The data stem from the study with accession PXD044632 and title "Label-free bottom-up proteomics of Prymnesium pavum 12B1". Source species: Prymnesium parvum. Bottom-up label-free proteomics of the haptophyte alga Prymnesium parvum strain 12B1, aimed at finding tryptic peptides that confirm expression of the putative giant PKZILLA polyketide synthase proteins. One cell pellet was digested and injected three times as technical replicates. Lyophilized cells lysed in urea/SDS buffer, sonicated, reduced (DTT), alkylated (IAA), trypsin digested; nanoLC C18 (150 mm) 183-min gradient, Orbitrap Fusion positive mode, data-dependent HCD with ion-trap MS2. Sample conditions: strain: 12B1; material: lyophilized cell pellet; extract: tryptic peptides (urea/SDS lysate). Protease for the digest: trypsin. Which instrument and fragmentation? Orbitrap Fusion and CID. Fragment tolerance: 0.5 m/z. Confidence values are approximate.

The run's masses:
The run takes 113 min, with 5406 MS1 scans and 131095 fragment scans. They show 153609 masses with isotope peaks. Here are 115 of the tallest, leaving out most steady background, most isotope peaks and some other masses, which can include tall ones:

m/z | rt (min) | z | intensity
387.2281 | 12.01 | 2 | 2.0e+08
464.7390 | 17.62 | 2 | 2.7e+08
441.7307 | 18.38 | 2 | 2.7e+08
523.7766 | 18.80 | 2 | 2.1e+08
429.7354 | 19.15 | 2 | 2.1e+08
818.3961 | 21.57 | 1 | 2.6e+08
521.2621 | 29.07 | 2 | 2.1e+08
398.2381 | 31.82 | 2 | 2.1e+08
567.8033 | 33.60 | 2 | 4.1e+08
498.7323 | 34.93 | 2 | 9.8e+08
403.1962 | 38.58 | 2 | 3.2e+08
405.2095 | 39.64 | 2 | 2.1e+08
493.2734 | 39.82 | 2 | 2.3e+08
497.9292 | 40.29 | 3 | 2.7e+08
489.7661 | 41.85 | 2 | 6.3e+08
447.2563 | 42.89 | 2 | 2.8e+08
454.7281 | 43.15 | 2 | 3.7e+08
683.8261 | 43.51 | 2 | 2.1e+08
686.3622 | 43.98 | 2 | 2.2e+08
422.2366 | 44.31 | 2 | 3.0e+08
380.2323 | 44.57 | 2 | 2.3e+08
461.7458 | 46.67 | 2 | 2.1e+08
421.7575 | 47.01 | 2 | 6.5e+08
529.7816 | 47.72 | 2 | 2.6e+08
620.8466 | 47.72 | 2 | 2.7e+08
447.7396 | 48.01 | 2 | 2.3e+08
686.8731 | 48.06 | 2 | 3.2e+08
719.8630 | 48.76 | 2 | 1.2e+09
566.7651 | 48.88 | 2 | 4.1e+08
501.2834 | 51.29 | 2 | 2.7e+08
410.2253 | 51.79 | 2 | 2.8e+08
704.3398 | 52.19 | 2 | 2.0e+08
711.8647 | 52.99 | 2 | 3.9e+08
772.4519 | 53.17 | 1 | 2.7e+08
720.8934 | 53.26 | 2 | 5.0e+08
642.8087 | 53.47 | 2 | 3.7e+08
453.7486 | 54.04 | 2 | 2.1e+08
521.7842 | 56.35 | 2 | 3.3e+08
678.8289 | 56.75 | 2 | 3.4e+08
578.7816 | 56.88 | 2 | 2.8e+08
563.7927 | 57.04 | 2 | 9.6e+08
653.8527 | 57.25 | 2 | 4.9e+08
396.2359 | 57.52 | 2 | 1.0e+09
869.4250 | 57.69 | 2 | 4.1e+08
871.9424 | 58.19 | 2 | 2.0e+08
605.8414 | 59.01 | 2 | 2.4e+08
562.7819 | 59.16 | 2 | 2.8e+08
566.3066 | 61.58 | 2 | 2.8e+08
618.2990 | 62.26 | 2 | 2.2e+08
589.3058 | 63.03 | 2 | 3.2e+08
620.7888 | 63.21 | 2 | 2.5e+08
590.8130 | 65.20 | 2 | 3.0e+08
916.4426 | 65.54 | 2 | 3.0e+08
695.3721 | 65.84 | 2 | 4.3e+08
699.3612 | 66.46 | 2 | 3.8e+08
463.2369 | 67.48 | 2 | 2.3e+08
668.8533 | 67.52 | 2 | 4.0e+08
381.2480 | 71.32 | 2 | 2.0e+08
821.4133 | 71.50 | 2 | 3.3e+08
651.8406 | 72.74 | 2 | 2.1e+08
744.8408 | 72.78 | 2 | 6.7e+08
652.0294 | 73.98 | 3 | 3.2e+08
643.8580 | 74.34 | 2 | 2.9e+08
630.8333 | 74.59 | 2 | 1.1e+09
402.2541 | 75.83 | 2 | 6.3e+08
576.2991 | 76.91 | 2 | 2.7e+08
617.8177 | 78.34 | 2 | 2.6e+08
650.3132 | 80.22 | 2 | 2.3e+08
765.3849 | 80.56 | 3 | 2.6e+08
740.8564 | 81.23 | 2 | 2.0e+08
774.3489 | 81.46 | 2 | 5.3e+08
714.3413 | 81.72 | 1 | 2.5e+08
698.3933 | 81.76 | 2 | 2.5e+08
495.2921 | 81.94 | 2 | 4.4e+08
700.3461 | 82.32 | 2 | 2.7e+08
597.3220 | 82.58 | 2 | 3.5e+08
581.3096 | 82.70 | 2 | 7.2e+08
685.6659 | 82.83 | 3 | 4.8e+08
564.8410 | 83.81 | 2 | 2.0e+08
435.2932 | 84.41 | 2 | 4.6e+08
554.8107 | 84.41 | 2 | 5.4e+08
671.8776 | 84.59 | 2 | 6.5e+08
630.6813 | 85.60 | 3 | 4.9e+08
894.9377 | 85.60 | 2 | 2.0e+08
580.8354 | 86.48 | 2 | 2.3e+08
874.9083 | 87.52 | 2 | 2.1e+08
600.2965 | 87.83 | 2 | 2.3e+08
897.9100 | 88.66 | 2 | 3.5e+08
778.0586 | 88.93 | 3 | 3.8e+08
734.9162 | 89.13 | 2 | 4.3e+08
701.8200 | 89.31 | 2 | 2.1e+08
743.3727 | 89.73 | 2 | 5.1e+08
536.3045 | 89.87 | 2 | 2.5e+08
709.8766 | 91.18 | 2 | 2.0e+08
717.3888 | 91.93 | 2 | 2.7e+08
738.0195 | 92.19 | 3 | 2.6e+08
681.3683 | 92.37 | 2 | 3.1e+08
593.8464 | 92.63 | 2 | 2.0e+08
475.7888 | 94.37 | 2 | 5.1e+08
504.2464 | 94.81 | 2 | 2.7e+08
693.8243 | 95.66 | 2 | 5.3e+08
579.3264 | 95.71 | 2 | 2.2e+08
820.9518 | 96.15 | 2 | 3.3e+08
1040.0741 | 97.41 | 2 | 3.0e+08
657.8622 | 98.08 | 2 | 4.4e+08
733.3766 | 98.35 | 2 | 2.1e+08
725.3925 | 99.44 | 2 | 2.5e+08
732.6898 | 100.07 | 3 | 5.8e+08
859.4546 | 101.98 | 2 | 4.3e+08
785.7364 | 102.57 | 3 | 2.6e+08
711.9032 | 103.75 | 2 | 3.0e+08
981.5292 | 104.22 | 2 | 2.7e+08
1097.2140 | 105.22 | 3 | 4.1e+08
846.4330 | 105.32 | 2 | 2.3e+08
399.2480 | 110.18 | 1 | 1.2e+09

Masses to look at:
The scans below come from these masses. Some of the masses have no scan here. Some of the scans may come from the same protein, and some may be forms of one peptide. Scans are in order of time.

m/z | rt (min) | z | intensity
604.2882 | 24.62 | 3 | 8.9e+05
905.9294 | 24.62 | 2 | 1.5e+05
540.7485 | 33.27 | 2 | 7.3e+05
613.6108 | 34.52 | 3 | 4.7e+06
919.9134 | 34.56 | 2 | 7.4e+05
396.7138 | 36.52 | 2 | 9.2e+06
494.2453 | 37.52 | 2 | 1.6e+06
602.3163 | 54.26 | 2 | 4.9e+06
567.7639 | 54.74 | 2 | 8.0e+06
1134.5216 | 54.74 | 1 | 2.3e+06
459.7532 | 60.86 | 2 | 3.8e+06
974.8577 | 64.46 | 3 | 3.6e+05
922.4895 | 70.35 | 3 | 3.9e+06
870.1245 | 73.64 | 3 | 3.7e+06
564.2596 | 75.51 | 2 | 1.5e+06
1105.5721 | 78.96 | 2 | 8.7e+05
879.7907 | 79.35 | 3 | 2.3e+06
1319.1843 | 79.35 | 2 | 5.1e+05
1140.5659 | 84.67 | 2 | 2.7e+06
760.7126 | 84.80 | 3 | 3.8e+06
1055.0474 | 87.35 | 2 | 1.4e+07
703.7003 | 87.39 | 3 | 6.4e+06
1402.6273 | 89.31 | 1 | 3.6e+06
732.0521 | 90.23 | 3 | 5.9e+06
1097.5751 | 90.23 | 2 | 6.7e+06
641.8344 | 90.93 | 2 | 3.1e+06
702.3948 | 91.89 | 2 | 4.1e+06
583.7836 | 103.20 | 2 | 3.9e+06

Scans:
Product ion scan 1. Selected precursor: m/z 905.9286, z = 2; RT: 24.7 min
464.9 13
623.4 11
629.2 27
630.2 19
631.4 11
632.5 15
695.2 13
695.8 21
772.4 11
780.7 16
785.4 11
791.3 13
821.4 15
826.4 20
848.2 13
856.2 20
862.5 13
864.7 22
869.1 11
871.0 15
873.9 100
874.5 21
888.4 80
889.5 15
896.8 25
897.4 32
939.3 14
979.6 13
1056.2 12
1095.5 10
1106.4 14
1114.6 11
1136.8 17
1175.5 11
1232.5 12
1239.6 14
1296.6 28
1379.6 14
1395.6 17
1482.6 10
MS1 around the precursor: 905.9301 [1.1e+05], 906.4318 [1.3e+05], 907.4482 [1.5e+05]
Possible identities:
- SVAASVGSGSM[Oxidation]TEEQAKR: very likely
Source protein: Uncharacterized protein (AB1Y20_006773, A0AB34IZA0)
Peaks accounted for:
464.9 13 ?
623.4 11 ?
629.2 27 ?
630.2 19 ?
631.4 11 ?
632.5 15 ?
695.2 13 ?
695.8 21 ?
772.4 11 ?
780.7 16 ?
785.4 11 b10-H2O
791.3 13 ?
821.4 15 ?
826.4 20 ?
848.2 13 ?
856.2 20 ?
862.5 13 y17^2+
864.7 22 ?
869.1 11 ?
871.0 15 ?
873.9 100 ?
874.5 21 ?
888.4 80 ?
889.5 15 ?
896.8 25 ?
897.4 32 parent-H2O^2+
939.3 14 ?
979.6 13 ?
1056.2 12 ?
1095.5 10 y9
1106.4 14 ?
1114.6 11 ?
1136.8 17 ?
1175.5 11 ?
1232.5 12 ?
1239.6 14 y11
1296.6 28 y12
1379.6 14 ?
1395.6 17 y13
1482.6 10 y14

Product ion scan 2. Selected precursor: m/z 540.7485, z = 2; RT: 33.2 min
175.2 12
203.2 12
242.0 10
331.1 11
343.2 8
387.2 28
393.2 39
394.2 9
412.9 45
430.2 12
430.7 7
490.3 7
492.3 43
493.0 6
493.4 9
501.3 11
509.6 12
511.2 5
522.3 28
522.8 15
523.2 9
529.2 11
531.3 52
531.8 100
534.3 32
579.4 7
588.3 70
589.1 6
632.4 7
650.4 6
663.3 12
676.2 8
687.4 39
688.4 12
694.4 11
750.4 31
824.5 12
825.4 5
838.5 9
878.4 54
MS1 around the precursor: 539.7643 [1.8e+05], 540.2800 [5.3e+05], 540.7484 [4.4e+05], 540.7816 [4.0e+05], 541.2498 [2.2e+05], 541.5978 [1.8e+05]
Possible identities:
- TTGASEFPDR: near certain
Source protein: Apple domain-containing protein (AB1Y20_012497, A0AB34IKQ0)
Peaks accounted for:
175.2 12 y1 or a2
203.2 12 b2
242.0 10 b3-H2O
331.1 11 b4
343.2 8 ?
387.2 28 y3
393.2 39 ?
394.2 9 ?
412.9 45 ?
430.2 12 ?
430.7 7 y8-H2O^2+
490.3 7 y9^2+
492.3 43 ?
493.0 6 ?
493.4 9 ?
501.3 11 ?
509.6 12 ?
511.2 5 ?
522.3 28 ?
522.8 15 ?
523.2 9 ?
529.2 11 b6-H2O
531.3 52 ?
531.8 100 parent-H2O^2+
534.3 32 y4
579.4 7 ?
588.3 70 ?
589.1 6 ?
632.4 7 ?
650.4 6 ?
663.3 12 y5
676.2 8 b7-H2O
687.4 39 ?
688.4 12 ?
694.4 11 b7
750.4 31 y6
824.5 12 ?
825.4 5 ?
838.5 9 ?
878.4 54 y8

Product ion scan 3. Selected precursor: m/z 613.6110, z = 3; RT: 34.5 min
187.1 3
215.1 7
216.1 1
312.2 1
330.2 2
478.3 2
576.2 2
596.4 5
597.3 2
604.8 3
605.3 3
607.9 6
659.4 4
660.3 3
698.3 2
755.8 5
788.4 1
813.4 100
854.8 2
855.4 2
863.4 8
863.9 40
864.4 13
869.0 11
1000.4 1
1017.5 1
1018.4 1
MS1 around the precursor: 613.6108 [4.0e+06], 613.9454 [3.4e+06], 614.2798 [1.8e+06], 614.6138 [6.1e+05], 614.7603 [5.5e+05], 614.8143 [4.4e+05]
Possible identities:
- ITDDNEAEEYPDATKK: very likely
Source protein: Uncharacterized protein (AB1Y20_006577, A0AB34IY60)
Peaks accounted for:
187.1 3 a2
215.1 7 b2
216.1 1 ?
312.2 1 ?
330.2 2 ?
478.3 2 ?
576.2 2 ?
596.4 5 ?
597.3 2 ?
604.8 3 ?
605.3 3 ?
607.9 6 parent-H2O^3+
659.4 4 y6
660.3 3 ?
698.3 2 y12^2+
755.8 5 y13^2+
788.4 1 ?
813.4 100 ?
854.8 2 ?
855.4 2 ?
863.4 8 y15^2+
863.9 40 ?
864.4 13 ?
869.0 11 ?
1000.4 1 ?
1017.5 1 b9
1018.4 1 ?

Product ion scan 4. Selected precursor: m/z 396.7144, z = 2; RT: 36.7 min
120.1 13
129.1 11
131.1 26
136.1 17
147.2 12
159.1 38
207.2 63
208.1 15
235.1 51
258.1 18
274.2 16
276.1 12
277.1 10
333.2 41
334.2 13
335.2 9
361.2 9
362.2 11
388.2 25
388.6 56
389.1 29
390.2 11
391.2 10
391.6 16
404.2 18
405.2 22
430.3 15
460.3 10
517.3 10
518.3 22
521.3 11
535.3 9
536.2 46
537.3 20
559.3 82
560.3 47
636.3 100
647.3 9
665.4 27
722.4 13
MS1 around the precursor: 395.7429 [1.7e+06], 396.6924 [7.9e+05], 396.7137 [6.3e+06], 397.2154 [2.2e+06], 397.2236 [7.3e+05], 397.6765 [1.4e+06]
Possible identities:
- AGFLAGEK: near certain
Source protein: Uncharacterized protein (AB1Y20_006577, A0AB34IY60)
Peaks accounted for:
120.1 13 immonium F
129.1 11 b2 or y1-H2O
131.1 26 ?
136.1 17 ?
147.2 12 y1
159.1 38 ?
207.2 63 ?
208.1 15 ?
235.1 51 ?
258.1 18 b3-H2O or y2-H2O
274.2 16 ?
276.1 12 y2 or b3
277.1 10 ?
333.2 41 y3
334.2 13 ?
335.2 9 ?
361.2 9 y7^2+ or a4
362.2 11 ?
388.2 25 ?
388.6 56 parent-NH3^2+
389.1 29 b4
390.2 11 ?
391.2 10 ?
391.6 16 ?
404.2 18 y4
405.2 22 ?
430.3 15 ?
460.3 10 b5
517.3 10 y5 or b6
518.3 22 ?
521.3 11 ?
535.3 9 ?
536.2 46 ?
537.3 20 ?
559.3 82 ?
560.3 47 ?
636.3 100 ?
647.3 9 y6-NH3
665.4 27 ?
722.4 13 ?

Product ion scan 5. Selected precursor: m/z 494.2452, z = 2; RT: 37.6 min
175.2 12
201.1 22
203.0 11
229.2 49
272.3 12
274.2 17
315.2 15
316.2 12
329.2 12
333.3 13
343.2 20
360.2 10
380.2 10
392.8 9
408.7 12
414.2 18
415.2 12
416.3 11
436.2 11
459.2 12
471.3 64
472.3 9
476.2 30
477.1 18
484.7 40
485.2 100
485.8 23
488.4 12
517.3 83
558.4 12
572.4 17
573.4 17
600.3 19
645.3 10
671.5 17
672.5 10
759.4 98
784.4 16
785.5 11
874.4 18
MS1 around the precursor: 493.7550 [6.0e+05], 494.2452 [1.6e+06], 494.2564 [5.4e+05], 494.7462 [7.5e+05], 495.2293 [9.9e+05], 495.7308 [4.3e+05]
Possible identities:
- LDNQPSWK: near certain
Source protein: Uncharacterized protein (AB1Y20_006773, A0AB34IZA0)
Peaks accounted for:
175.2 12 ?
201.1 22 a2
203.0 11 ?
229.2 49 b2
272.3 12 ?
274.2 17 ?
315.2 15 a3 or y2-H2O
316.2 12 ?
329.2 12 ?
333.3 13 y2
343.2 20 b3
360.2 10 ?
380.2 10 y6^2+
392.8 9 ?
408.7 12 ?
414.2 18 ?
415.2 12 ?
416.3 11 ?
436.2 11 ?
459.2 12 ?
471.3 64 b4
472.3 9 b4 13C
476.2 30 ?
477.1 18 ?
484.7 40 ?
485.2 100 parent-H2O^2+
485.8 23 ?
488.4 12 ?
517.3 83 y4
558.4 12 ?
572.4 17 ?
573.4 17 ?
600.3 19 ?
645.3 10 y5
671.5 17 ?
672.5 10 ?
759.4 98 y6
784.4 16 ?
785.5 11 ?
874.4 18 y7

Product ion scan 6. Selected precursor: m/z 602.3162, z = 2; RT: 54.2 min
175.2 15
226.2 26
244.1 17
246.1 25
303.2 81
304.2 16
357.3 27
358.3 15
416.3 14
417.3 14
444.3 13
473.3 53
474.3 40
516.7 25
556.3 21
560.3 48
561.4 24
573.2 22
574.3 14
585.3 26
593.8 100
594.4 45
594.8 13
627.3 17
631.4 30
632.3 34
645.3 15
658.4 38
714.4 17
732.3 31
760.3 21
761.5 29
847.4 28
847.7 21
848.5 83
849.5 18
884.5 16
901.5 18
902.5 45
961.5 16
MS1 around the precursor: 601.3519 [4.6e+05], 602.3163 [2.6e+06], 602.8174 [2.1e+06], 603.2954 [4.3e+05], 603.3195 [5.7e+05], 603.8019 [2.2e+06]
Possible identities:
- ATALSEASGLGAR: near certain
Source protein: Methyltransferase type 11 domain-containing protein (AB1Y20_020902, A0AB34JJX9)
Peaks accounted for:
175.2 15 y1
226.2 26 b3-H2O
244.1 17 b3
246.1 25 y2
303.2 81 y3
304.2 16 ?
357.3 27 b4
358.3 15 ?
416.3 14 y4
417.3 14 ?
444.3 13 b5
473.3 53 y5
474.3 40 ?
516.7 25 ?
556.3 21 ?
560.3 48 y6
561.4 24 y6 13C
573.2 22 b6
574.3 14 ?
585.3 26 ?
593.8 100 ?
594.4 45 ?
594.8 13 ?
627.3 17 ?
631.4 30 y7
632.3 34 ?
645.3 15 ?
658.4 38 ?
714.4 17 ?
732.3 31 ?
760.3 21 y8
761.5 29 ?
847.4 28 y9
847.7 21 ?
848.5 83 ?
849.5 18 ?
884.5 16 ?
901.5 18 b10
902.5 45 ?
961.5 16 ?

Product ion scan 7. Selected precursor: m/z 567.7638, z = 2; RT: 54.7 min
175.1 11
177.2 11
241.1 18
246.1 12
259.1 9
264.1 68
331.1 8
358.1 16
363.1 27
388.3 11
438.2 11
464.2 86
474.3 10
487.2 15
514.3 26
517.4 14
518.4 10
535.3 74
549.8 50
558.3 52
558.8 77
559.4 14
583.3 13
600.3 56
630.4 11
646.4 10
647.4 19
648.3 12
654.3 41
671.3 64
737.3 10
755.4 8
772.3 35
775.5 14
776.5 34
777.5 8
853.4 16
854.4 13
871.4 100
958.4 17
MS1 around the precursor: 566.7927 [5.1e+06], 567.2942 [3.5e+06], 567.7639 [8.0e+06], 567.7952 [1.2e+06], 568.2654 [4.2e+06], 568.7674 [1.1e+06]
Possible identities:
- AADDNLATVSSA: near certain
Source protein: Uncharacterized protein (AB1Y20_006577, A0AB34IY60)
Peaks accounted for:
175.1 11 ?
177.2 11 y2
241.1 18 b3-NH3
246.1 12 y3-H2O
259.1 9 ?
264.1 68 y3
331.1 8 ?
358.1 16 ?
363.1 27 y4
388.3 11 ?
438.2 11 ?
464.2 86 y5
474.3 10 ?
487.2 15 b5
514.3 26 ?
517.4 14 y6-H2O
518.4 10 ?
535.3 74 y6
549.8 50 ?
558.3 52 ?
558.8 77 parent-H2O^2+
559.4 14 ?
583.3 13 b6-NH3
600.3 56 b6
630.4 11 y7-H2O
646.4 10 ?
647.4 19 ?
648.3 12 y7
654.3 41 b7-NH3
671.3 64 b7
737.3 10 ?
755.4 8 b8-NH3
772.3 35 b8
775.5 14 ?
776.5 34 ?
777.5 8 ?
853.4 16 b9-H2O
854.4 13 ?
871.4 100 b9
958.4 17 b10

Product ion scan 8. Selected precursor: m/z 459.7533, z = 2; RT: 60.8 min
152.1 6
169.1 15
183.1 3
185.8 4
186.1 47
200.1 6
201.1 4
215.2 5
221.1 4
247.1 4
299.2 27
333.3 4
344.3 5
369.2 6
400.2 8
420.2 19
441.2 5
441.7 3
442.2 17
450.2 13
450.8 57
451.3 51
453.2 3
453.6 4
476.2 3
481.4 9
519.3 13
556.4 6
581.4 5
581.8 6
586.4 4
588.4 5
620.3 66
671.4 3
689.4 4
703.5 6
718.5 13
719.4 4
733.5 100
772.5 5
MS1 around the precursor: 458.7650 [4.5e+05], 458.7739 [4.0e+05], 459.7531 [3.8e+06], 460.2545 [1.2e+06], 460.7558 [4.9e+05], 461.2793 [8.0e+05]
Possible identities:
- GQLTVSWK: near certain
Source protein: Uncharacterized protein (AB1Y20_006577, A0AB34IY60)
Peaks accounted for:
152.1 6 ?
169.1 15 b2-NH3
183.1 3 ?
185.8 4 ?
186.1 47 b2
200.1 6 ?
201.1 4 ?
215.2 5 ?
221.1 4 ?
247.1 4 ?
299.2 27 b3
333.3 4 y2
344.3 5 ?
369.2 6 ?
400.2 8 b4
420.2 19 y3
441.2 5 ?
441.7 3 ?
442.2 17 ?
450.2 13 ?
450.8 57 parent-H2O^2+
451.3 51 ?
453.2 3 ?
453.6 4 ?
476.2 3 ?
481.4 9 b5-H2O
519.3 13 y4
556.4 6 ?
581.4 5 ?
581.8 6 ?
586.4 4 b6
588.4 5 ?
620.3 66 y5
671.4 3 ?
689.4 4 ?
703.5 6 ?
718.5 13 ?
719.4 4 ?
733.5 100 y6
772.5 5 b7

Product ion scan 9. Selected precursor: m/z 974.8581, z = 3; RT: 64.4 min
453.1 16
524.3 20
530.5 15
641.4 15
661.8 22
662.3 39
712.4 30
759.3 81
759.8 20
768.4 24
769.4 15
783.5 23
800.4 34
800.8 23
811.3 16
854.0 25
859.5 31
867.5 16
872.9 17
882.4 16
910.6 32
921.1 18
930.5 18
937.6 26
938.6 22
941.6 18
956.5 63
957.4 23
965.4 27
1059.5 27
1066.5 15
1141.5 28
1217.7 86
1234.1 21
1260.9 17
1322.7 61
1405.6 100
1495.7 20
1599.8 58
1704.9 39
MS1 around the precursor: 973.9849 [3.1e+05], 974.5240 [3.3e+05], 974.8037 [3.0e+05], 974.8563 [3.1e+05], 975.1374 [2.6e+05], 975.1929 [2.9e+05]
Possible identities:
- KGVVASVAASAPAAAAPVSVGTPTTEEQAKR selected as M+1: very likely
Source protein: Uncharacterized protein (AB1Y20_006773, A0AB34IZA0)
Peaks accounted for:
453.1 16 ?
524.3 20 b6-H2O
530.5 15 y9^2+
641.4 15 b7
661.8 22 ?
662.3 39 b16^2+
712.4 30 b8
759.3 81 ?
759.8 20 b18^2+
768.4 24 ?
769.4 15 ?
783.5 23 b9
800.4 34 y15^2+
800.8 23 ?
811.3 16 ?
854.0 25 ?
859.5 31 ?
867.5 16 ?
872.9 17 ?
882.4 16 ?
910.6 32 ?
921.1 18 ?
930.5 18 ?
937.6 26 ?
938.6 22 ?
941.6 18 b11
956.5 63 ?
957.4 23 ?
965.4 27 ?
1059.5 27 y9
1066.5 15 ?
1141.5 28 y24^2+
1217.7 86 y11
1234.1 21 y26^2+
1260.9 17 y27-H2O^2+
1322.7 61 b16
1405.6 100 ?
1495.7 20 ?
1599.8 58 y15
1704.9 39 b20

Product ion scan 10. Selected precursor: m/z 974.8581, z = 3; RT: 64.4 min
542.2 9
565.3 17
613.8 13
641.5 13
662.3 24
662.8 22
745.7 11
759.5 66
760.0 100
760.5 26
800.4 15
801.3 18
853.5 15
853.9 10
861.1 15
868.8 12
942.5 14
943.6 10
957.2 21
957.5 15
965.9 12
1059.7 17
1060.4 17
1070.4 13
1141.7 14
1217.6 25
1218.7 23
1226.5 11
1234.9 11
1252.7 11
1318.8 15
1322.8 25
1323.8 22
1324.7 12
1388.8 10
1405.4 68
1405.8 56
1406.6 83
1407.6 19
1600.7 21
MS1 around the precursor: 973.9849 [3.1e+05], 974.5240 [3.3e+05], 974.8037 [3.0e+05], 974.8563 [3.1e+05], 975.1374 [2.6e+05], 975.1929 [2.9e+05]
Possible identities:
- KGVVASVAASAPAAAAPVSVGTPTTEEQAKR selected as M+1: very likely
Source protein: Uncharacterized protein (AB1Y20_006773, A0AB34IZA0)
Peaks accounted for:
542.2 9 b6
565.3 17 ?
613.8 13 ?
641.5 13 b7
662.3 24 b16^2+
662.8 22 ?
745.7 11 ?
759.5 66 ?
760.0 100 b18^2+
760.5 26 ?
800.4 15 y15^2+
801.3 18 ?
853.5 15 ?
853.9 10 ?
861.1 15 ?
868.8 12 ?
942.5 14 y19^2+
943.6 10 ?
957.2 21 ?
957.5 15 ?
965.9 12 ?
1059.7 17 y9
1060.4 17 ?
1070.4 13 y22^2+
1141.7 14 ?
1217.6 25 y11
1218.7 23 y11 13C
1226.5 11 ?
1234.9 11 ?
1252.7 11 ?
1318.8 15 ?
1322.8 25 b16
1323.8 22 b16 13C
1324.7 12 ?
1388.8 10 ?
1405.4 68 ?
1405.8 56 ?
1406.6 83 ?
1407.6 19 ?
1600.7 21 ?

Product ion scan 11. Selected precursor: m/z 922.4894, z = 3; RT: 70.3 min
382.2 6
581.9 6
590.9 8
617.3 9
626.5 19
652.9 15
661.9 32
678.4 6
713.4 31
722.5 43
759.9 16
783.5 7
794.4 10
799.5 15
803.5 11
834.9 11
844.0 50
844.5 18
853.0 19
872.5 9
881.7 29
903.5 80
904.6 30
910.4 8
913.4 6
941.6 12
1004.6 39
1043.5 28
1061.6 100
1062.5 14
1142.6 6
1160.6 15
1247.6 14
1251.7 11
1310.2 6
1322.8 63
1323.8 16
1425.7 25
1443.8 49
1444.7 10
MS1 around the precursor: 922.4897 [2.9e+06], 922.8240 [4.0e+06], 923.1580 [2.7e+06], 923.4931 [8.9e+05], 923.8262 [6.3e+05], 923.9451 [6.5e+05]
Possible identities:
- KGVVASVAASAPAAAAPVSVGTPTTEEQAK: very likely
Source protein: Uncharacterized protein (AB1Y20_006773, A0AB34IZA0)
Peaks accounted for:
382.2 6 ?
581.9 6 b14-H2O^2+
590.9 8 b14^2+
617.3 9 b15-H2O^2+
626.5 19 b15^2+
652.9 15 b16-H2O^2+
661.9 32 b16^2+
678.4 6 ?
713.4 31 ?
722.5 43 y14^2+
759.9 16 b18^2+
783.5 7 b9
794.4 10 b19-H2O^2+
799.5 15 ?
803.5 11 b19^2+
834.9 11 ?
844.0 50 b20-H2O^2+
844.5 18 ?
853.0 19 b20^2+
872.5 9 b21-H2O^2+
881.7 29 b21^2+
903.5 80 y8
904.6 30 y8 13C
910.4 8 ?
913.4 6 ?
941.6 12 b11
1004.6 39 y9
1043.5 28 y10-H2O
1061.6 100 y10
1062.5 14 y10 13C
1142.6 6 y11-H2O
1160.6 15 y11
1247.6 14 y12
1251.7 11 b15
1310.2 6 ?
1322.8 63 b16
1323.8 16 b16 13C
1425.7 25 y14-H2O
1443.8 49 y14
1444.7 10 y14 13C

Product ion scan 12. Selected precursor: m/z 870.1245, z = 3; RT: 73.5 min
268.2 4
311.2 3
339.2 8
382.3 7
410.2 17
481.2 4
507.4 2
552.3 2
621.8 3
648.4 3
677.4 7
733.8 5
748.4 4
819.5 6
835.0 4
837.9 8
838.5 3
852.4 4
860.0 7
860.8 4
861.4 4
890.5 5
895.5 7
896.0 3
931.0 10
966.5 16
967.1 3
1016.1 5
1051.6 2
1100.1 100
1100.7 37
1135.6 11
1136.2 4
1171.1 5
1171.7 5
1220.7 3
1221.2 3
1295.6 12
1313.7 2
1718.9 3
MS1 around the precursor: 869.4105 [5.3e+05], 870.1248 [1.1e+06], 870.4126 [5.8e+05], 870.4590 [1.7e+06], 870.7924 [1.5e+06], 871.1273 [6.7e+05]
Possible identities:
- APVAAPAVAAAPIAAAPASYSSEEAAKR: very likely
Source protein: Uncharacterized protein (AB1Y20_006773, A0AB34IZA0)
Peaks accounted for:
268.2 4 b3
311.2 3 a4
339.2 8 b4
382.3 7 a5
410.2 17 b5
481.2 4 ?
507.4 2 b6
552.3 2 ?
621.8 3 b15^2+
648.4 3 ?
677.4 7 b8
733.8 5 y23^3+
748.4 4 b9
819.5 6 b10
835.0 4 ?
837.9 8 ?
838.5 3 ?
852.4 4 ?
860.0 7 y17^2+
860.8 4 ?
861.4 4 ?
890.5 5 b11
895.5 7 y18^2+
896.0 3 ?
931.0 10 y19^2+
966.5 16 y20^2+
967.1 3 ?
1016.1 5 y21^2+
1051.6 2 y22^2+
1100.1 100 y23^2+
1100.7 37 b13
1135.6 11 y24^2+
1136.2 4 ?
1171.1 5 y25^2+
1171.7 5 b14
1220.7 3 y26^2+
1221.2 3 ?
1295.6 12 y12
1313.7 2 b16
1718.9 3 y17

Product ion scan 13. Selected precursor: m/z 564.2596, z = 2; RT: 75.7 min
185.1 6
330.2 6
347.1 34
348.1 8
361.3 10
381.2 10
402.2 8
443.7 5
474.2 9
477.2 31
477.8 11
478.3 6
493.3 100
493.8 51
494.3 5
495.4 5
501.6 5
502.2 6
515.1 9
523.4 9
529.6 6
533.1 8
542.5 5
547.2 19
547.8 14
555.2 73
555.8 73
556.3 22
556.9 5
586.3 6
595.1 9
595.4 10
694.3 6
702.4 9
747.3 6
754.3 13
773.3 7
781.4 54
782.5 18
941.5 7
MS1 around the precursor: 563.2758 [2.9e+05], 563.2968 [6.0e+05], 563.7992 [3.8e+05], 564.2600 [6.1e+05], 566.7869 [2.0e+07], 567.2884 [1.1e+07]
Possible identities:
- WC[Carbamidomethyl]SVADYVK: likely
Source protein: Methyltransferase type 11 domain-containing protein (AB1Y20_020902, A0AB34JJX9), if the peptide is right
Peaks accounted for:
185.1 6 ?
330.2 6 ?
347.1 34 b2
348.1 8 ?
361.3 10 ?
381.2 10 ?
402.2 8 ?
443.7 5 ?
474.2 9 ?
477.2 31 ?
477.8 11 ?
478.3 6 ?
493.3 100 ?
493.8 51 ?
494.3 5 ?
495.4 5 ?
501.6 5 ?
502.2 6 ?
515.1 9 b4-H2O
523.4 9 ?
529.6 6 ?
533.1 8 b4
542.5 5 ?
547.2 19 ?
547.8 14 ?
555.2 73 parent-H2O^2+
555.8 73 ?
556.3 22 ?
556.9 5 ?
586.3 6 b5-H2O
595.1 9 ?
595.4 10 y5
694.3 6 y6
702.4 9 ?
747.3 6 ?
754.3 13 ?
773.3 7 ?
781.4 54 y7
782.5 18 y7 13C
941.5 7 y8

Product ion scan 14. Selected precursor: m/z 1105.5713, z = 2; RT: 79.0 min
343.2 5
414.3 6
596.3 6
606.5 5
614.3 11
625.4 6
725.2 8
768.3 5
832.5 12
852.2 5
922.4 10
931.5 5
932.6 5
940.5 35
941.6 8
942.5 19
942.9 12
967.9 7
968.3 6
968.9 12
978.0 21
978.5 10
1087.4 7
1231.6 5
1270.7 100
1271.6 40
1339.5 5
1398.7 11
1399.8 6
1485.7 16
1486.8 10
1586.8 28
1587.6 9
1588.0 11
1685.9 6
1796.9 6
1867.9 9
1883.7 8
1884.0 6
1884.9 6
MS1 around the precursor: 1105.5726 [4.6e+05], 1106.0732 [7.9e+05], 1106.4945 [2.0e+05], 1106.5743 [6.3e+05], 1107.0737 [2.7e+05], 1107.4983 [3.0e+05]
Possible identities:
- GVVAPTVTSQPELVM[Oxidation]AEAAPAR: near certain
Source protein: Uncharacterized protein (AB1Y20_006773, A0AB34IZA0)
Peaks accounted for:
343.2 5 y3
414.3 6 y4
596.3 6 ?
606.5 5 b7-H2O
614.3 11 y6
625.4 6 ?
725.2 8 b8
768.3 5 ?
832.5 12 y8
852.2 5 ?
922.4 10 b10-H2O
931.5 5 y9
932.6 5 ?
940.5 35 b10
941.6 8 b10 13C
942.5 19 y18^2+
942.9 12 ?
967.9 7 ?
968.3 6 ?
968.9 12 y19-H2O^2+
978.0 21 y19^2+
978.5 10 ?
1087.4 7 ?
1231.6 5 ?
1270.7 100 y12
1271.6 40 y12 13C
1339.5 5 ?
1398.7 11 y13
1399.8 6 y13 13C
1485.7 16 y14
1486.8 10 y14 13C
1586.8 28 y15
1587.6 9 y15 13C
1588.0 11 ?
1685.9 6 y16
1796.9 6 b18
1867.9 9 b19
1883.7 8 ?
1884.0 6 y18
1884.9 6 y18 13C

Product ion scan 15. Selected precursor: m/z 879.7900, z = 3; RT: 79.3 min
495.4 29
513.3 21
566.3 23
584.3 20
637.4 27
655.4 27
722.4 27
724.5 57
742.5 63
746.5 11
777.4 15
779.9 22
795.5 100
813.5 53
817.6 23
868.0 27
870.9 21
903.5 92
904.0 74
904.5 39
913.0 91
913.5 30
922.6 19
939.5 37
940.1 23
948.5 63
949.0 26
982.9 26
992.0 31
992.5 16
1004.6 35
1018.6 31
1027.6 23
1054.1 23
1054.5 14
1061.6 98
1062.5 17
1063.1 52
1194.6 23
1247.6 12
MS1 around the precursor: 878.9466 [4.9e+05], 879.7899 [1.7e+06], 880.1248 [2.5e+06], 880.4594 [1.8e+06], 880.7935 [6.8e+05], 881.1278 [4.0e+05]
Against scan 11, this peptide measures about 128.10 Da lighter. Recurring here: that scan's y8, y9, y10, y12 and y14^2+. Shifted by that mass, divided by the ion's charge: that scan's b9 to 655.4 (b8 here), b11 to 813.5 (b10 here), b16 to 1194.6 (b15 here), b21^2+ to 817.6 (b20^2+ here).
Possible identities:
- GVVASVAASAPAAAAPVSVGTPTTEEQAK: very likely
Source protein: Uncharacterized protein (AB1Y20_006773, A0AB34IZA0)
Peaks accounted for:
495.4 29 b6-H2O
513.3 21 b6
566.3 23 b7-H2O
584.3 20 b7
637.4 27 b8-H2O or b16-H2O^2+
655.4 27 b8
722.4 27 y14^2+
724.5 57 b9-H2O
742.5 63 b9
746.5 11 ?
777.4 15 ?
779.9 22 b19-H2O^2+
795.5 100 b10-H2O
813.5 53 b10
817.6 23 b20^2+
868.0 27 b21^2+
870.9 21 ?
903.5 92 y8
904.0 74 ?
904.5 39 ?
913.0 91 y19^2+
913.5 30 ?
922.6 19 ?
939.5 37 ?
940.1 23 ?
948.5 63 y20^2+
949.0 26 ?
982.9 26 ?
992.0 31 y21^2+
992.5 16 ?
1004.6 35 y9
1018.6 31 ?
1027.6 23 y22^2+
1054.1 23 y23-H2O^2+
1054.5 14 ?
1061.6 98 y10
1062.5 17 y10 13C
1063.1 52 y23^2+
1194.6 23 b15
1247.6 12 y12

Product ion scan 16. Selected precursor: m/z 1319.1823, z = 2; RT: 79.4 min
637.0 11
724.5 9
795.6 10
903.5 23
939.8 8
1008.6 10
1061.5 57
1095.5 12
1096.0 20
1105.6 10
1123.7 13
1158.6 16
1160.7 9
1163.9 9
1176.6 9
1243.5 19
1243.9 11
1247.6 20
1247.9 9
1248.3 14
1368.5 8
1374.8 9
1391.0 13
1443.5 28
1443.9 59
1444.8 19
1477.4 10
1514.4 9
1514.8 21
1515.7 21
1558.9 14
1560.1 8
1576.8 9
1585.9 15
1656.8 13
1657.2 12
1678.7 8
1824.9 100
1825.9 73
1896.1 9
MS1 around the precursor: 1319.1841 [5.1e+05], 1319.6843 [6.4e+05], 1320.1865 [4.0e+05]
The same neutral mass as scan 15, at another charge and at about the same time. Shared peaks include that scan's y8, y10 and y12.
Possible identities:
- GVVASVAASAPAAAAPVSVGTPTTEEQAK: very likely
Source protein: Uncharacterized protein (AB1Y20_006773, A0AB34IZA0)
Peaks accounted for:
637.0 11 ?
724.5 9 b9-H2O
795.6 10 b10-H2O
903.5 23 y8
939.8 8 y20-H2O^2+
1008.6 10 ?
1061.5 57 y10
1095.5 12 ?
1096.0 20 ?
1105.6 10 b14-H2O
1123.7 13 b14
1158.6 16 ?
1160.7 9 y11
1163.9 9 ?
1176.6 9 b15-H2O
1243.5 19 ?
1243.9 11 ?
1247.6 20 y12
1247.9 9 ?
1248.3 14 ?
1368.5 8 ?
1374.8 9 ?
1391.0 13 b17
1443.5 28 ?
1443.9 59 y14
1444.8 19 y14 13C
1477.4 10 ?
1514.4 9 ?
1514.8 21 y15
1515.7 21 y15 13C
1558.9 14 b19-H2O
1560.1 8 b19-H2O 13C
1576.8 9 b19
1585.9 15 y16
1656.8 13 y17
1657.2 12 ?
1678.7 8 ?
1824.9 100 y19
1825.9 73 y19 13C
1896.1 9 y20

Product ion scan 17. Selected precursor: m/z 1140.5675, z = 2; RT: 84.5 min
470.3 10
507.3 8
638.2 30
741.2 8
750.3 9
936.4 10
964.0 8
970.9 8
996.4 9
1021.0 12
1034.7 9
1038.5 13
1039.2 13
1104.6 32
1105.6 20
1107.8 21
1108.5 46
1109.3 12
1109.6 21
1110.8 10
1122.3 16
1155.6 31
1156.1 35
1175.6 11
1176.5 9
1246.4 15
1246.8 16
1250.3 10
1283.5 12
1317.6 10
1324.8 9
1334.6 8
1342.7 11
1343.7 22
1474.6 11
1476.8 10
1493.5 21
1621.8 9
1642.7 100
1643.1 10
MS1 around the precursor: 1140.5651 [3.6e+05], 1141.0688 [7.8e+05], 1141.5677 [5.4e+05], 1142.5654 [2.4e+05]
Possible identities:
- APAPVAMPEVAAAPAASMTEAQAK: very likely
Source protein: Uncharacterized protein (AB1Y20_006773, A0AB34IZA0)
Peaks accounted for:
470.3 10 ?
507.3 8 b6
638.2 30 b7
741.2 8 ?
750.3 9 ?
936.4 10 y9
964.0 8 ?
970.9 8 ?
996.4 9 ?
1021.0 12 y21^2+
1034.7 9 b11
1038.5 13 ?
1039.2 13 ?
1104.6 32 y11
1105.6 20 ?
1107.8 21 ?
1108.5 46 ?
1109.3 12 ?
1109.6 21 ?
1110.8 10 ?
1122.3 16 ?
1155.6 31 ?
1156.1 35 ?
1175.6 11 y12
1176.5 9 y12 13C
1246.4 15 ?
1246.8 16 y13
1250.3 10 ?
1283.5 12 ?
1317.6 10 y14
1324.8 9 ?
1334.6 8 ?
1342.7 11 ?
1343.7 22 ?
1474.6 11 ?
1476.8 10 ?
1493.5 21 ?
1621.8 9 ?
1642.7 100 y17
1643.1 10 ?

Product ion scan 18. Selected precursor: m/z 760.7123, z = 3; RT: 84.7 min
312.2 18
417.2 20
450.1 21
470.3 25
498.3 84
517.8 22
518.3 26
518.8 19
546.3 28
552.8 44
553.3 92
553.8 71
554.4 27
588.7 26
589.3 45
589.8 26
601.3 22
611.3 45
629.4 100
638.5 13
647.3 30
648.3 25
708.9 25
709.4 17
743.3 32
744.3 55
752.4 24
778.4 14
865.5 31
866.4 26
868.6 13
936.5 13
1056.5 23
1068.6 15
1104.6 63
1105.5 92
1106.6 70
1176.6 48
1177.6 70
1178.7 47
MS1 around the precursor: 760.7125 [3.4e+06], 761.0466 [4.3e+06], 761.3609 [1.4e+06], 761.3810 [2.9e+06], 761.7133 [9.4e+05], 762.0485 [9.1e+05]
The same neutral mass as scan 17, at another charge and at about the same time. The peaks in common include that scan's b7, y9 and y11.
Possible identities:
- APAPVAMPEVAAAPAASMTEAQAK: very likely
Source protein: Uncharacterized protein (AB1Y20_006773, A0AB34IZA0)
Peaks accounted for:
312.2 18 ?
417.2 20 y4
450.1 21 ?
470.3 25 ?
498.3 84 ?
517.8 22 b11^2+
518.3 26 ?
518.8 19 ?
546.3 28 y5
552.8 44 ?
553.3 92 b12^2+
553.8 71 ?
554.4 27 ?
588.7 26 ?
589.3 45 b13^2+
589.8 26 ?
601.3 22 ?
611.3 45 ?
629.4 100 ?
638.5 13 b7
647.3 30 y6
648.3 25 ?
708.9 25 ?
709.4 17 ?
743.3 32 ?
744.3 55 ?
752.4 24 b17^2+
778.4 14 y7
865.5 31 y8
866.4 26 ?
868.6 13 ?
936.5 13 y9
1056.5 23 y22^2+
1068.6 15 ?
1104.6 63 y11
1105.5 92 b12 or y23^2+
1106.6 70 ?
1176.6 48 b13
1177.6 70 ?
1178.7 47 ?

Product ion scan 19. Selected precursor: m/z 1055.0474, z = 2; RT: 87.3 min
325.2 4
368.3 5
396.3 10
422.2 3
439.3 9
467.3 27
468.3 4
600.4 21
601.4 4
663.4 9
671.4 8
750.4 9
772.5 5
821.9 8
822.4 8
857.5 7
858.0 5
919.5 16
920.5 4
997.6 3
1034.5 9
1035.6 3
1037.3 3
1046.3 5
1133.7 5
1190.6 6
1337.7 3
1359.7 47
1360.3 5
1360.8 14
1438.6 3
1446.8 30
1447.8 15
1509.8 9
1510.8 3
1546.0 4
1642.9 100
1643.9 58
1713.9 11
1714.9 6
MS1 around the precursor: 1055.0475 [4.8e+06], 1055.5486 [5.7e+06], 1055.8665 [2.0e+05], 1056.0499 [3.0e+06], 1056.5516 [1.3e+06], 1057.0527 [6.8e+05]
Possible identities:
- APVGAAPVSPEVDFTAPVSAAR: near certain
Source protein: Uncharacterized protein (AB1Y20_006773, A0AB34IZA0)
Peaks accounted for:
325.2 4 b4
368.3 5 a5
396.3 10 b5
422.2 3 ?
439.3 9 a6
467.3 27 b6
468.3 4 b6 13C
600.4 21 y6
601.4 4 y6 13C
663.4 9 b8
671.4 8 y7
750.4 9 b9
772.5 5 y8
821.9 8 y16^2+
822.4 8 ?
857.5 7 y17^2+
858.0 5 ?
919.5 16 y9
920.5 4 y9 13C
997.6 3 ?
1034.5 9 y10
1035.6 3 y10 13C
1037.3 3 ?
1046.3 5 parent-H2O^2+
1133.7 5 y11
1190.6 6 b13
1337.7 3 b14
1359.7 47 y13
1360.3 5 ?
1360.8 14 ?
1438.6 3 b15
1446.8 30 y14
1447.8 15 y14 13C
1509.8 9 b16
1510.8 3 b16 13C
1546.0 4 y15
1642.9 100 y16
1643.9 58 y16 13C
1713.9 11 y17
1714.9 6 y17 13C

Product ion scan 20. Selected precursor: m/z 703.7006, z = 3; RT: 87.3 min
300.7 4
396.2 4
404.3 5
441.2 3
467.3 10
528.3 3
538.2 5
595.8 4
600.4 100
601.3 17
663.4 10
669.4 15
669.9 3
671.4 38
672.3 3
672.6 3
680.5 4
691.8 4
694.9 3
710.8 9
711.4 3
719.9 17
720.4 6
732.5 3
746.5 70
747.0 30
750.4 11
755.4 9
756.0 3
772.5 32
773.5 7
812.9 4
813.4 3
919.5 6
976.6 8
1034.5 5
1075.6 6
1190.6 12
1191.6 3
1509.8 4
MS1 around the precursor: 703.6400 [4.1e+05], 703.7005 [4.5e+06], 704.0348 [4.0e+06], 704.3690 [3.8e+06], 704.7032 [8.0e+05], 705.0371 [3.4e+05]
The same neutral mass as scan 19, at another charge and at about the same time. The peaks in common include that scan's b9, b13, b16, y6, y7, y8, y9 and y10.
Possible identities:
- APVGAAPVSPEVDFTAPVSAAR: near certain
Source protein: Uncharacterized protein (AB1Y20_006773, A0AB34IZA0)
Peaks accounted for:
300.7 4 y6^2+
396.2 4 b5
404.3 5 y4
441.2 3 ?
467.3 10 b6
528.3 3 ?
538.2 5 b12^2+
595.8 4 b13^2+
600.4 100 y6
601.3 17 y6 13C
663.4 10 b8
669.4 15 b14^2+
669.9 3 ?
671.4 38 y7
672.3 3 y7 13C
672.6 3 ?
680.5 4 y13^2+
691.8 4 ?
694.9 3 ?
710.8 9 b15-H2O^2+
711.4 3 ?
719.9 17 b15^2+
720.4 6 ?
732.5 3 b9-H2O
746.5 70 b16-H2O^2+
747.0 30 ?
750.4 11 b9
755.4 9 b16^2+ or y8-NH3
756.0 3 ?
772.5 32 y8
773.5 7 ?
812.9 4 y16-H2O^2+
813.4 3 ?
919.5 6 y9
976.6 8 b11
1034.5 5 y10
1075.6 6 b12
1190.6 12 b13
1191.6 3 b13 13C
1509.8 4 b16

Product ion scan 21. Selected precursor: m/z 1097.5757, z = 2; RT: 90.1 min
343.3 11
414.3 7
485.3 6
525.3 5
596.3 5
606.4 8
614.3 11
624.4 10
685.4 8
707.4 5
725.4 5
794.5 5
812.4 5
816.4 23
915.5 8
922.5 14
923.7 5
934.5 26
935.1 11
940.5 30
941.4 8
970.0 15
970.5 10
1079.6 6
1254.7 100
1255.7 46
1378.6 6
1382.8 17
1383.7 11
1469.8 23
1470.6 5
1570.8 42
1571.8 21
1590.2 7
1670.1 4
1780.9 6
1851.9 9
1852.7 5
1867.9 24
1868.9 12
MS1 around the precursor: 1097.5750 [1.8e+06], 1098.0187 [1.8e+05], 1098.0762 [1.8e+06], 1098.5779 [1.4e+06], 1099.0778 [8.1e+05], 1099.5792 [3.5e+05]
Against scan 14, the neutral mass is about 15.99 Da lighter. The peaks in common include that scan's b8, b10, y3, y4 and y6. Shifted by that mass: that scan's b18 to 1780.9, b19 to 1851.9, y8 to 816.4, y9 to 915.5, y12 to 1254.7.
Possible identities:
- GVVAPTVTSQPELVMAEAAPAR: near certain
Source protein: Uncharacterized protein (AB1Y20_006773, A0AB34IZA0)
Peaks accounted for:
343.3 11 y3
414.3 7 y4
485.3 6 y5
525.3 5 b6
596.3 5 ?
606.4 8 b7-H2O
614.3 11 y6
624.4 10 b7
685.4 8 y7
707.4 5 b8-H2O
725.4 5 b8
794.5 5 b9-H2O
812.4 5 b9
816.4 23 y8
915.5 8 y9
922.5 14 b10-H2O
923.7 5 b10-H2O 13C
934.5 26 y18^2+
935.1 11 ?
940.5 30 b10
941.4 8 b10 13C
970.0 15 y19^2+
970.5 10 ?
1079.6 6 ?
1254.7 100 y12
1255.7 46 y12 13C
1378.6 6 b14
1382.8 17 y13
1383.7 11 y13 13C
1469.8 23 y14
1470.6 5 ?
1570.8 42 y15
1571.8 21 y15 13C
1590.2 7 ?
1670.1 4 ?
1780.9 6 b18
1851.9 9 b19
1852.7 5 ?
1867.9 24 y18
1868.9 12 y18 13C

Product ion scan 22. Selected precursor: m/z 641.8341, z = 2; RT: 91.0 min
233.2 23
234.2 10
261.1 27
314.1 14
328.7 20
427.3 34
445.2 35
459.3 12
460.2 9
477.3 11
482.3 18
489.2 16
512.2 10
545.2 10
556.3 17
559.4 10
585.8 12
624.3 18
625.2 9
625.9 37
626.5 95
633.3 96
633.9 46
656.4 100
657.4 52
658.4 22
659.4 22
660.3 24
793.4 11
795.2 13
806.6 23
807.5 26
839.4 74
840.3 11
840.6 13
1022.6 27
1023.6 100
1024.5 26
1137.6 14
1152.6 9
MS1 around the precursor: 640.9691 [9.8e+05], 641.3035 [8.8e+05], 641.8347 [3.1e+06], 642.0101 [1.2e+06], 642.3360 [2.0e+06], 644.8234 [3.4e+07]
Possible identities:
- LFSEFGLNEVK: very likely
Source protein: Methyltransferase type 11 domain-containing protein (AB1Y20_020902, A0AB34JJX9)
Peaks accounted for:
233.2 23 a2
234.2 10 ?
261.1 27 b2
314.1 14 ?
328.7 20 ?
427.3 34 ?
445.2 35 ?
459.3 12 b4-H2O
460.2 9 ?
477.3 11 b4
482.3 18 ?
489.2 16 y4
512.2 10 ?
545.2 10 ?
556.3 17 ?
559.4 10 ?
585.8 12 ?
624.3 18 b5
625.2 9 b5 13C
625.9 37 ?
626.5 95 ?
633.3 96 ?
633.9 46 ?
656.4 100 ?
657.4 52 ?
658.4 22 ?
659.4 22 y6
660.3 24 ?
793.4 11 ?
795.2 13 ?
806.6 23 y7
807.5 26 ?
839.4 74 ?
840.3 11 ?
840.6 13 ?
1022.6 27 y9
1023.6 100 ?
1024.5 26 ?
1137.6 14 ?
1152.6 9 y10-NH3

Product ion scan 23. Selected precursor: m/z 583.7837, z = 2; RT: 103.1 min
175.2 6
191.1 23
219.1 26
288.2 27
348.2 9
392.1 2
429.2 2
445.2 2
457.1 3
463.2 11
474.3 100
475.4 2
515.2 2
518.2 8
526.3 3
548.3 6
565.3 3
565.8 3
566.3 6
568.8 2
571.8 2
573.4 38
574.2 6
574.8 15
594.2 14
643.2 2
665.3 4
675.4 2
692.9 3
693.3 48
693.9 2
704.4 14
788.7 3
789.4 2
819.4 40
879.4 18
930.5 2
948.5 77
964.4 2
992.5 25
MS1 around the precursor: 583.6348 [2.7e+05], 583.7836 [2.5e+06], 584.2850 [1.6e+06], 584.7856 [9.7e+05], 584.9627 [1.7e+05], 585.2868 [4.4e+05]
Possible identities:
- AFEDMVWLR: near certain
Source protein: Uncharacterized protein (AB1Y20_006577, A0AB34IY60)
Peaks accounted for:
175.2 6 y1
191.1 23 a2
219.1 26 b2
288.2 27 y2
348.2 9 b3
392.1 2 ?
429.2 2 ?
445.2 2 b4-H2O
457.1 3 ?
463.2 11 b4
474.3 100 y3
475.4 2 y3 13C
515.2 2 ?
518.2 8 ?
526.3 3 ?
548.3 6 y8^2+
565.3 3 ?
565.8 3 ?
566.3 6 a5
568.8 2 ?
571.8 2 ?
573.4 38 y4
574.2 6 y4 13C
574.8 15 parent-H2O^2+
594.2 14 b5
643.2 2 ?
665.3 4 a6
675.4 2 b6-H2O
692.9 3 ?
693.3 48 b6
693.9 2 ?
704.4 14 y5
788.7 3 ?
789.4 2 ?
819.4 40 y6
879.4 18 b7
930.5 2 ?
948.5 77 y7
964.4 2 ?
992.5 25 b8

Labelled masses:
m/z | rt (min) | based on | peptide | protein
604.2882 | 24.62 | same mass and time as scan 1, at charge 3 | SVAASVGSGSM[Oxidation]TEEQAKR | Uncharacterized protein (A0AB34IZA0)
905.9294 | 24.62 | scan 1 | SVAASVGSGSM[Oxidation]TEEQAKR | Uncharacterized protein (A0AB34IZA0)
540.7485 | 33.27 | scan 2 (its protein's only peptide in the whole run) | TTGASEFPDR | Apple domain-containing protein (A0AB34IKQ0) (rests on one peptide)
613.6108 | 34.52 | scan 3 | ITDDNEAEEYPDATKK | Uncharacterized protein (A0AB34IY60)
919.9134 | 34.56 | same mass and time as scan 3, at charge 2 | ITDDNEAEEYPDATKK | Uncharacterized protein (A0AB34IY60)
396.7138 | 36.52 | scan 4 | AGFLAGEK | Uncharacterized protein (A0AB34IY60)
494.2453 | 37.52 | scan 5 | LDNQPSWK | Uncharacterized protein (A0AB34IZA0)
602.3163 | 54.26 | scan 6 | ATALSEASGLGAR | Methyltransferase type 11 domain-containing protein (A0AB34JJX9)
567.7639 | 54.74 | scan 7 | AADDNLATVSSA | Uncharacterized protein (A0AB34IY60)
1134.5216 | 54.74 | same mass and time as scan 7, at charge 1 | AADDNLATVSSA | Uncharacterized protein (A0AB34IY60)
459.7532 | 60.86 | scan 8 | GQLTVSWK | Uncharacterized protein (A0AB34IY60)
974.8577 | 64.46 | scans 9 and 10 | KGVVASVAASAPAAAAPVSVGTPTTEEQAKR selected as M+1 | Uncharacterized protein (A0AB34IZA0)
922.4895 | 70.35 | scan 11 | KGVVASVAASAPAAAAPVSVGTPTTEEQAK | Uncharacterized protein (A0AB34IZA0)
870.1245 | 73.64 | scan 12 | APVAAPAVAAAPIAAAPASYSSEEAAKR | Uncharacterized protein (A0AB34IZA0)
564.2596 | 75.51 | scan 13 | WC[Carbamidomethyl]SVADYVK (uncertain) | Methyltransferase type 11 domain-containing protein (A0AB34JJX9), if the peptide is right
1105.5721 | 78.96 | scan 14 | GVVAPTVTSQPELVM[Oxidation]AEAAPAR | Uncharacterized protein (A0AB34IZA0)
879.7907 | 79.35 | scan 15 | GVVASVAASAPAAAAPVSVGTPTTEEQAK | Uncharacterized protein (A0AB34IZA0)
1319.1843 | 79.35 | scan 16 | GVVASVAASAPAAAAPVSVGTPTTEEQAK | Uncharacterized protein (A0AB34IZA0)
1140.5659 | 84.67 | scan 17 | APAPVAMPEVAAAPAASMTEAQAK | Uncharacterized protein (A0AB34IZA0)
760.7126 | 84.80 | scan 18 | APAPVAMPEVAAAPAASMTEAQAK | Uncharacterized protein (A0AB34IZA0)
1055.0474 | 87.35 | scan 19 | APVGAAPVSPEVDFTAPVSAAR | Uncharacterized protein (A0AB34IZA0)
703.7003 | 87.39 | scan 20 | APVGAAPVSPEVDFTAPVSAAR | Uncharacterized protein (A0AB34IZA0)
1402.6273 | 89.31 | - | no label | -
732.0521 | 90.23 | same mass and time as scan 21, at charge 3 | GVVAPTVTSQPELVMAEAAPAR | Uncharacterized protein (A0AB34IZA0)
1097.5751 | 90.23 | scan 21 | GVVAPTVTSQPELVMAEAAPAR | Uncharacterized protein (A0AB34IZA0)
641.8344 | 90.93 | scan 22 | LFSEFGLNEVK | Methyltransferase type 11 domain-containing protein (A0AB34JJX9)
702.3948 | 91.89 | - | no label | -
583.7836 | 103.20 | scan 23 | AFEDMVWLR | Uncharacterized protein (A0AB34IY60)

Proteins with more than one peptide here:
- Scans 1, 5, 9, 10, 11, 12, 14, 15, 16, 17, 18, 19, 20 and 21: 9 peptides of Uncharacterized protein (AB1Y20_006773, A0AB34IZA0). These scans cover residues 45-52, 60-83, 98-128, 176-197, 222-239, 257-284 and 298-319 of its 335 residues.
- Scans 3, 4, 7, 8 and 23: 5 peptides of Uncharacterized protein (AB1Y20_006577, A0AB34IY60). These scans cover residues 99-107, 570-577, 655-678 and 684-695 of its 695 residues.
- Scans 6 and 22: 2 peptides of Methyltransferase type 11 domain-containing protein (AB1Y20_020902, A0AB34JJX9). These scans cover residues 150-162 and 258-268 of its 333 residues. Scan 13 may belong here too.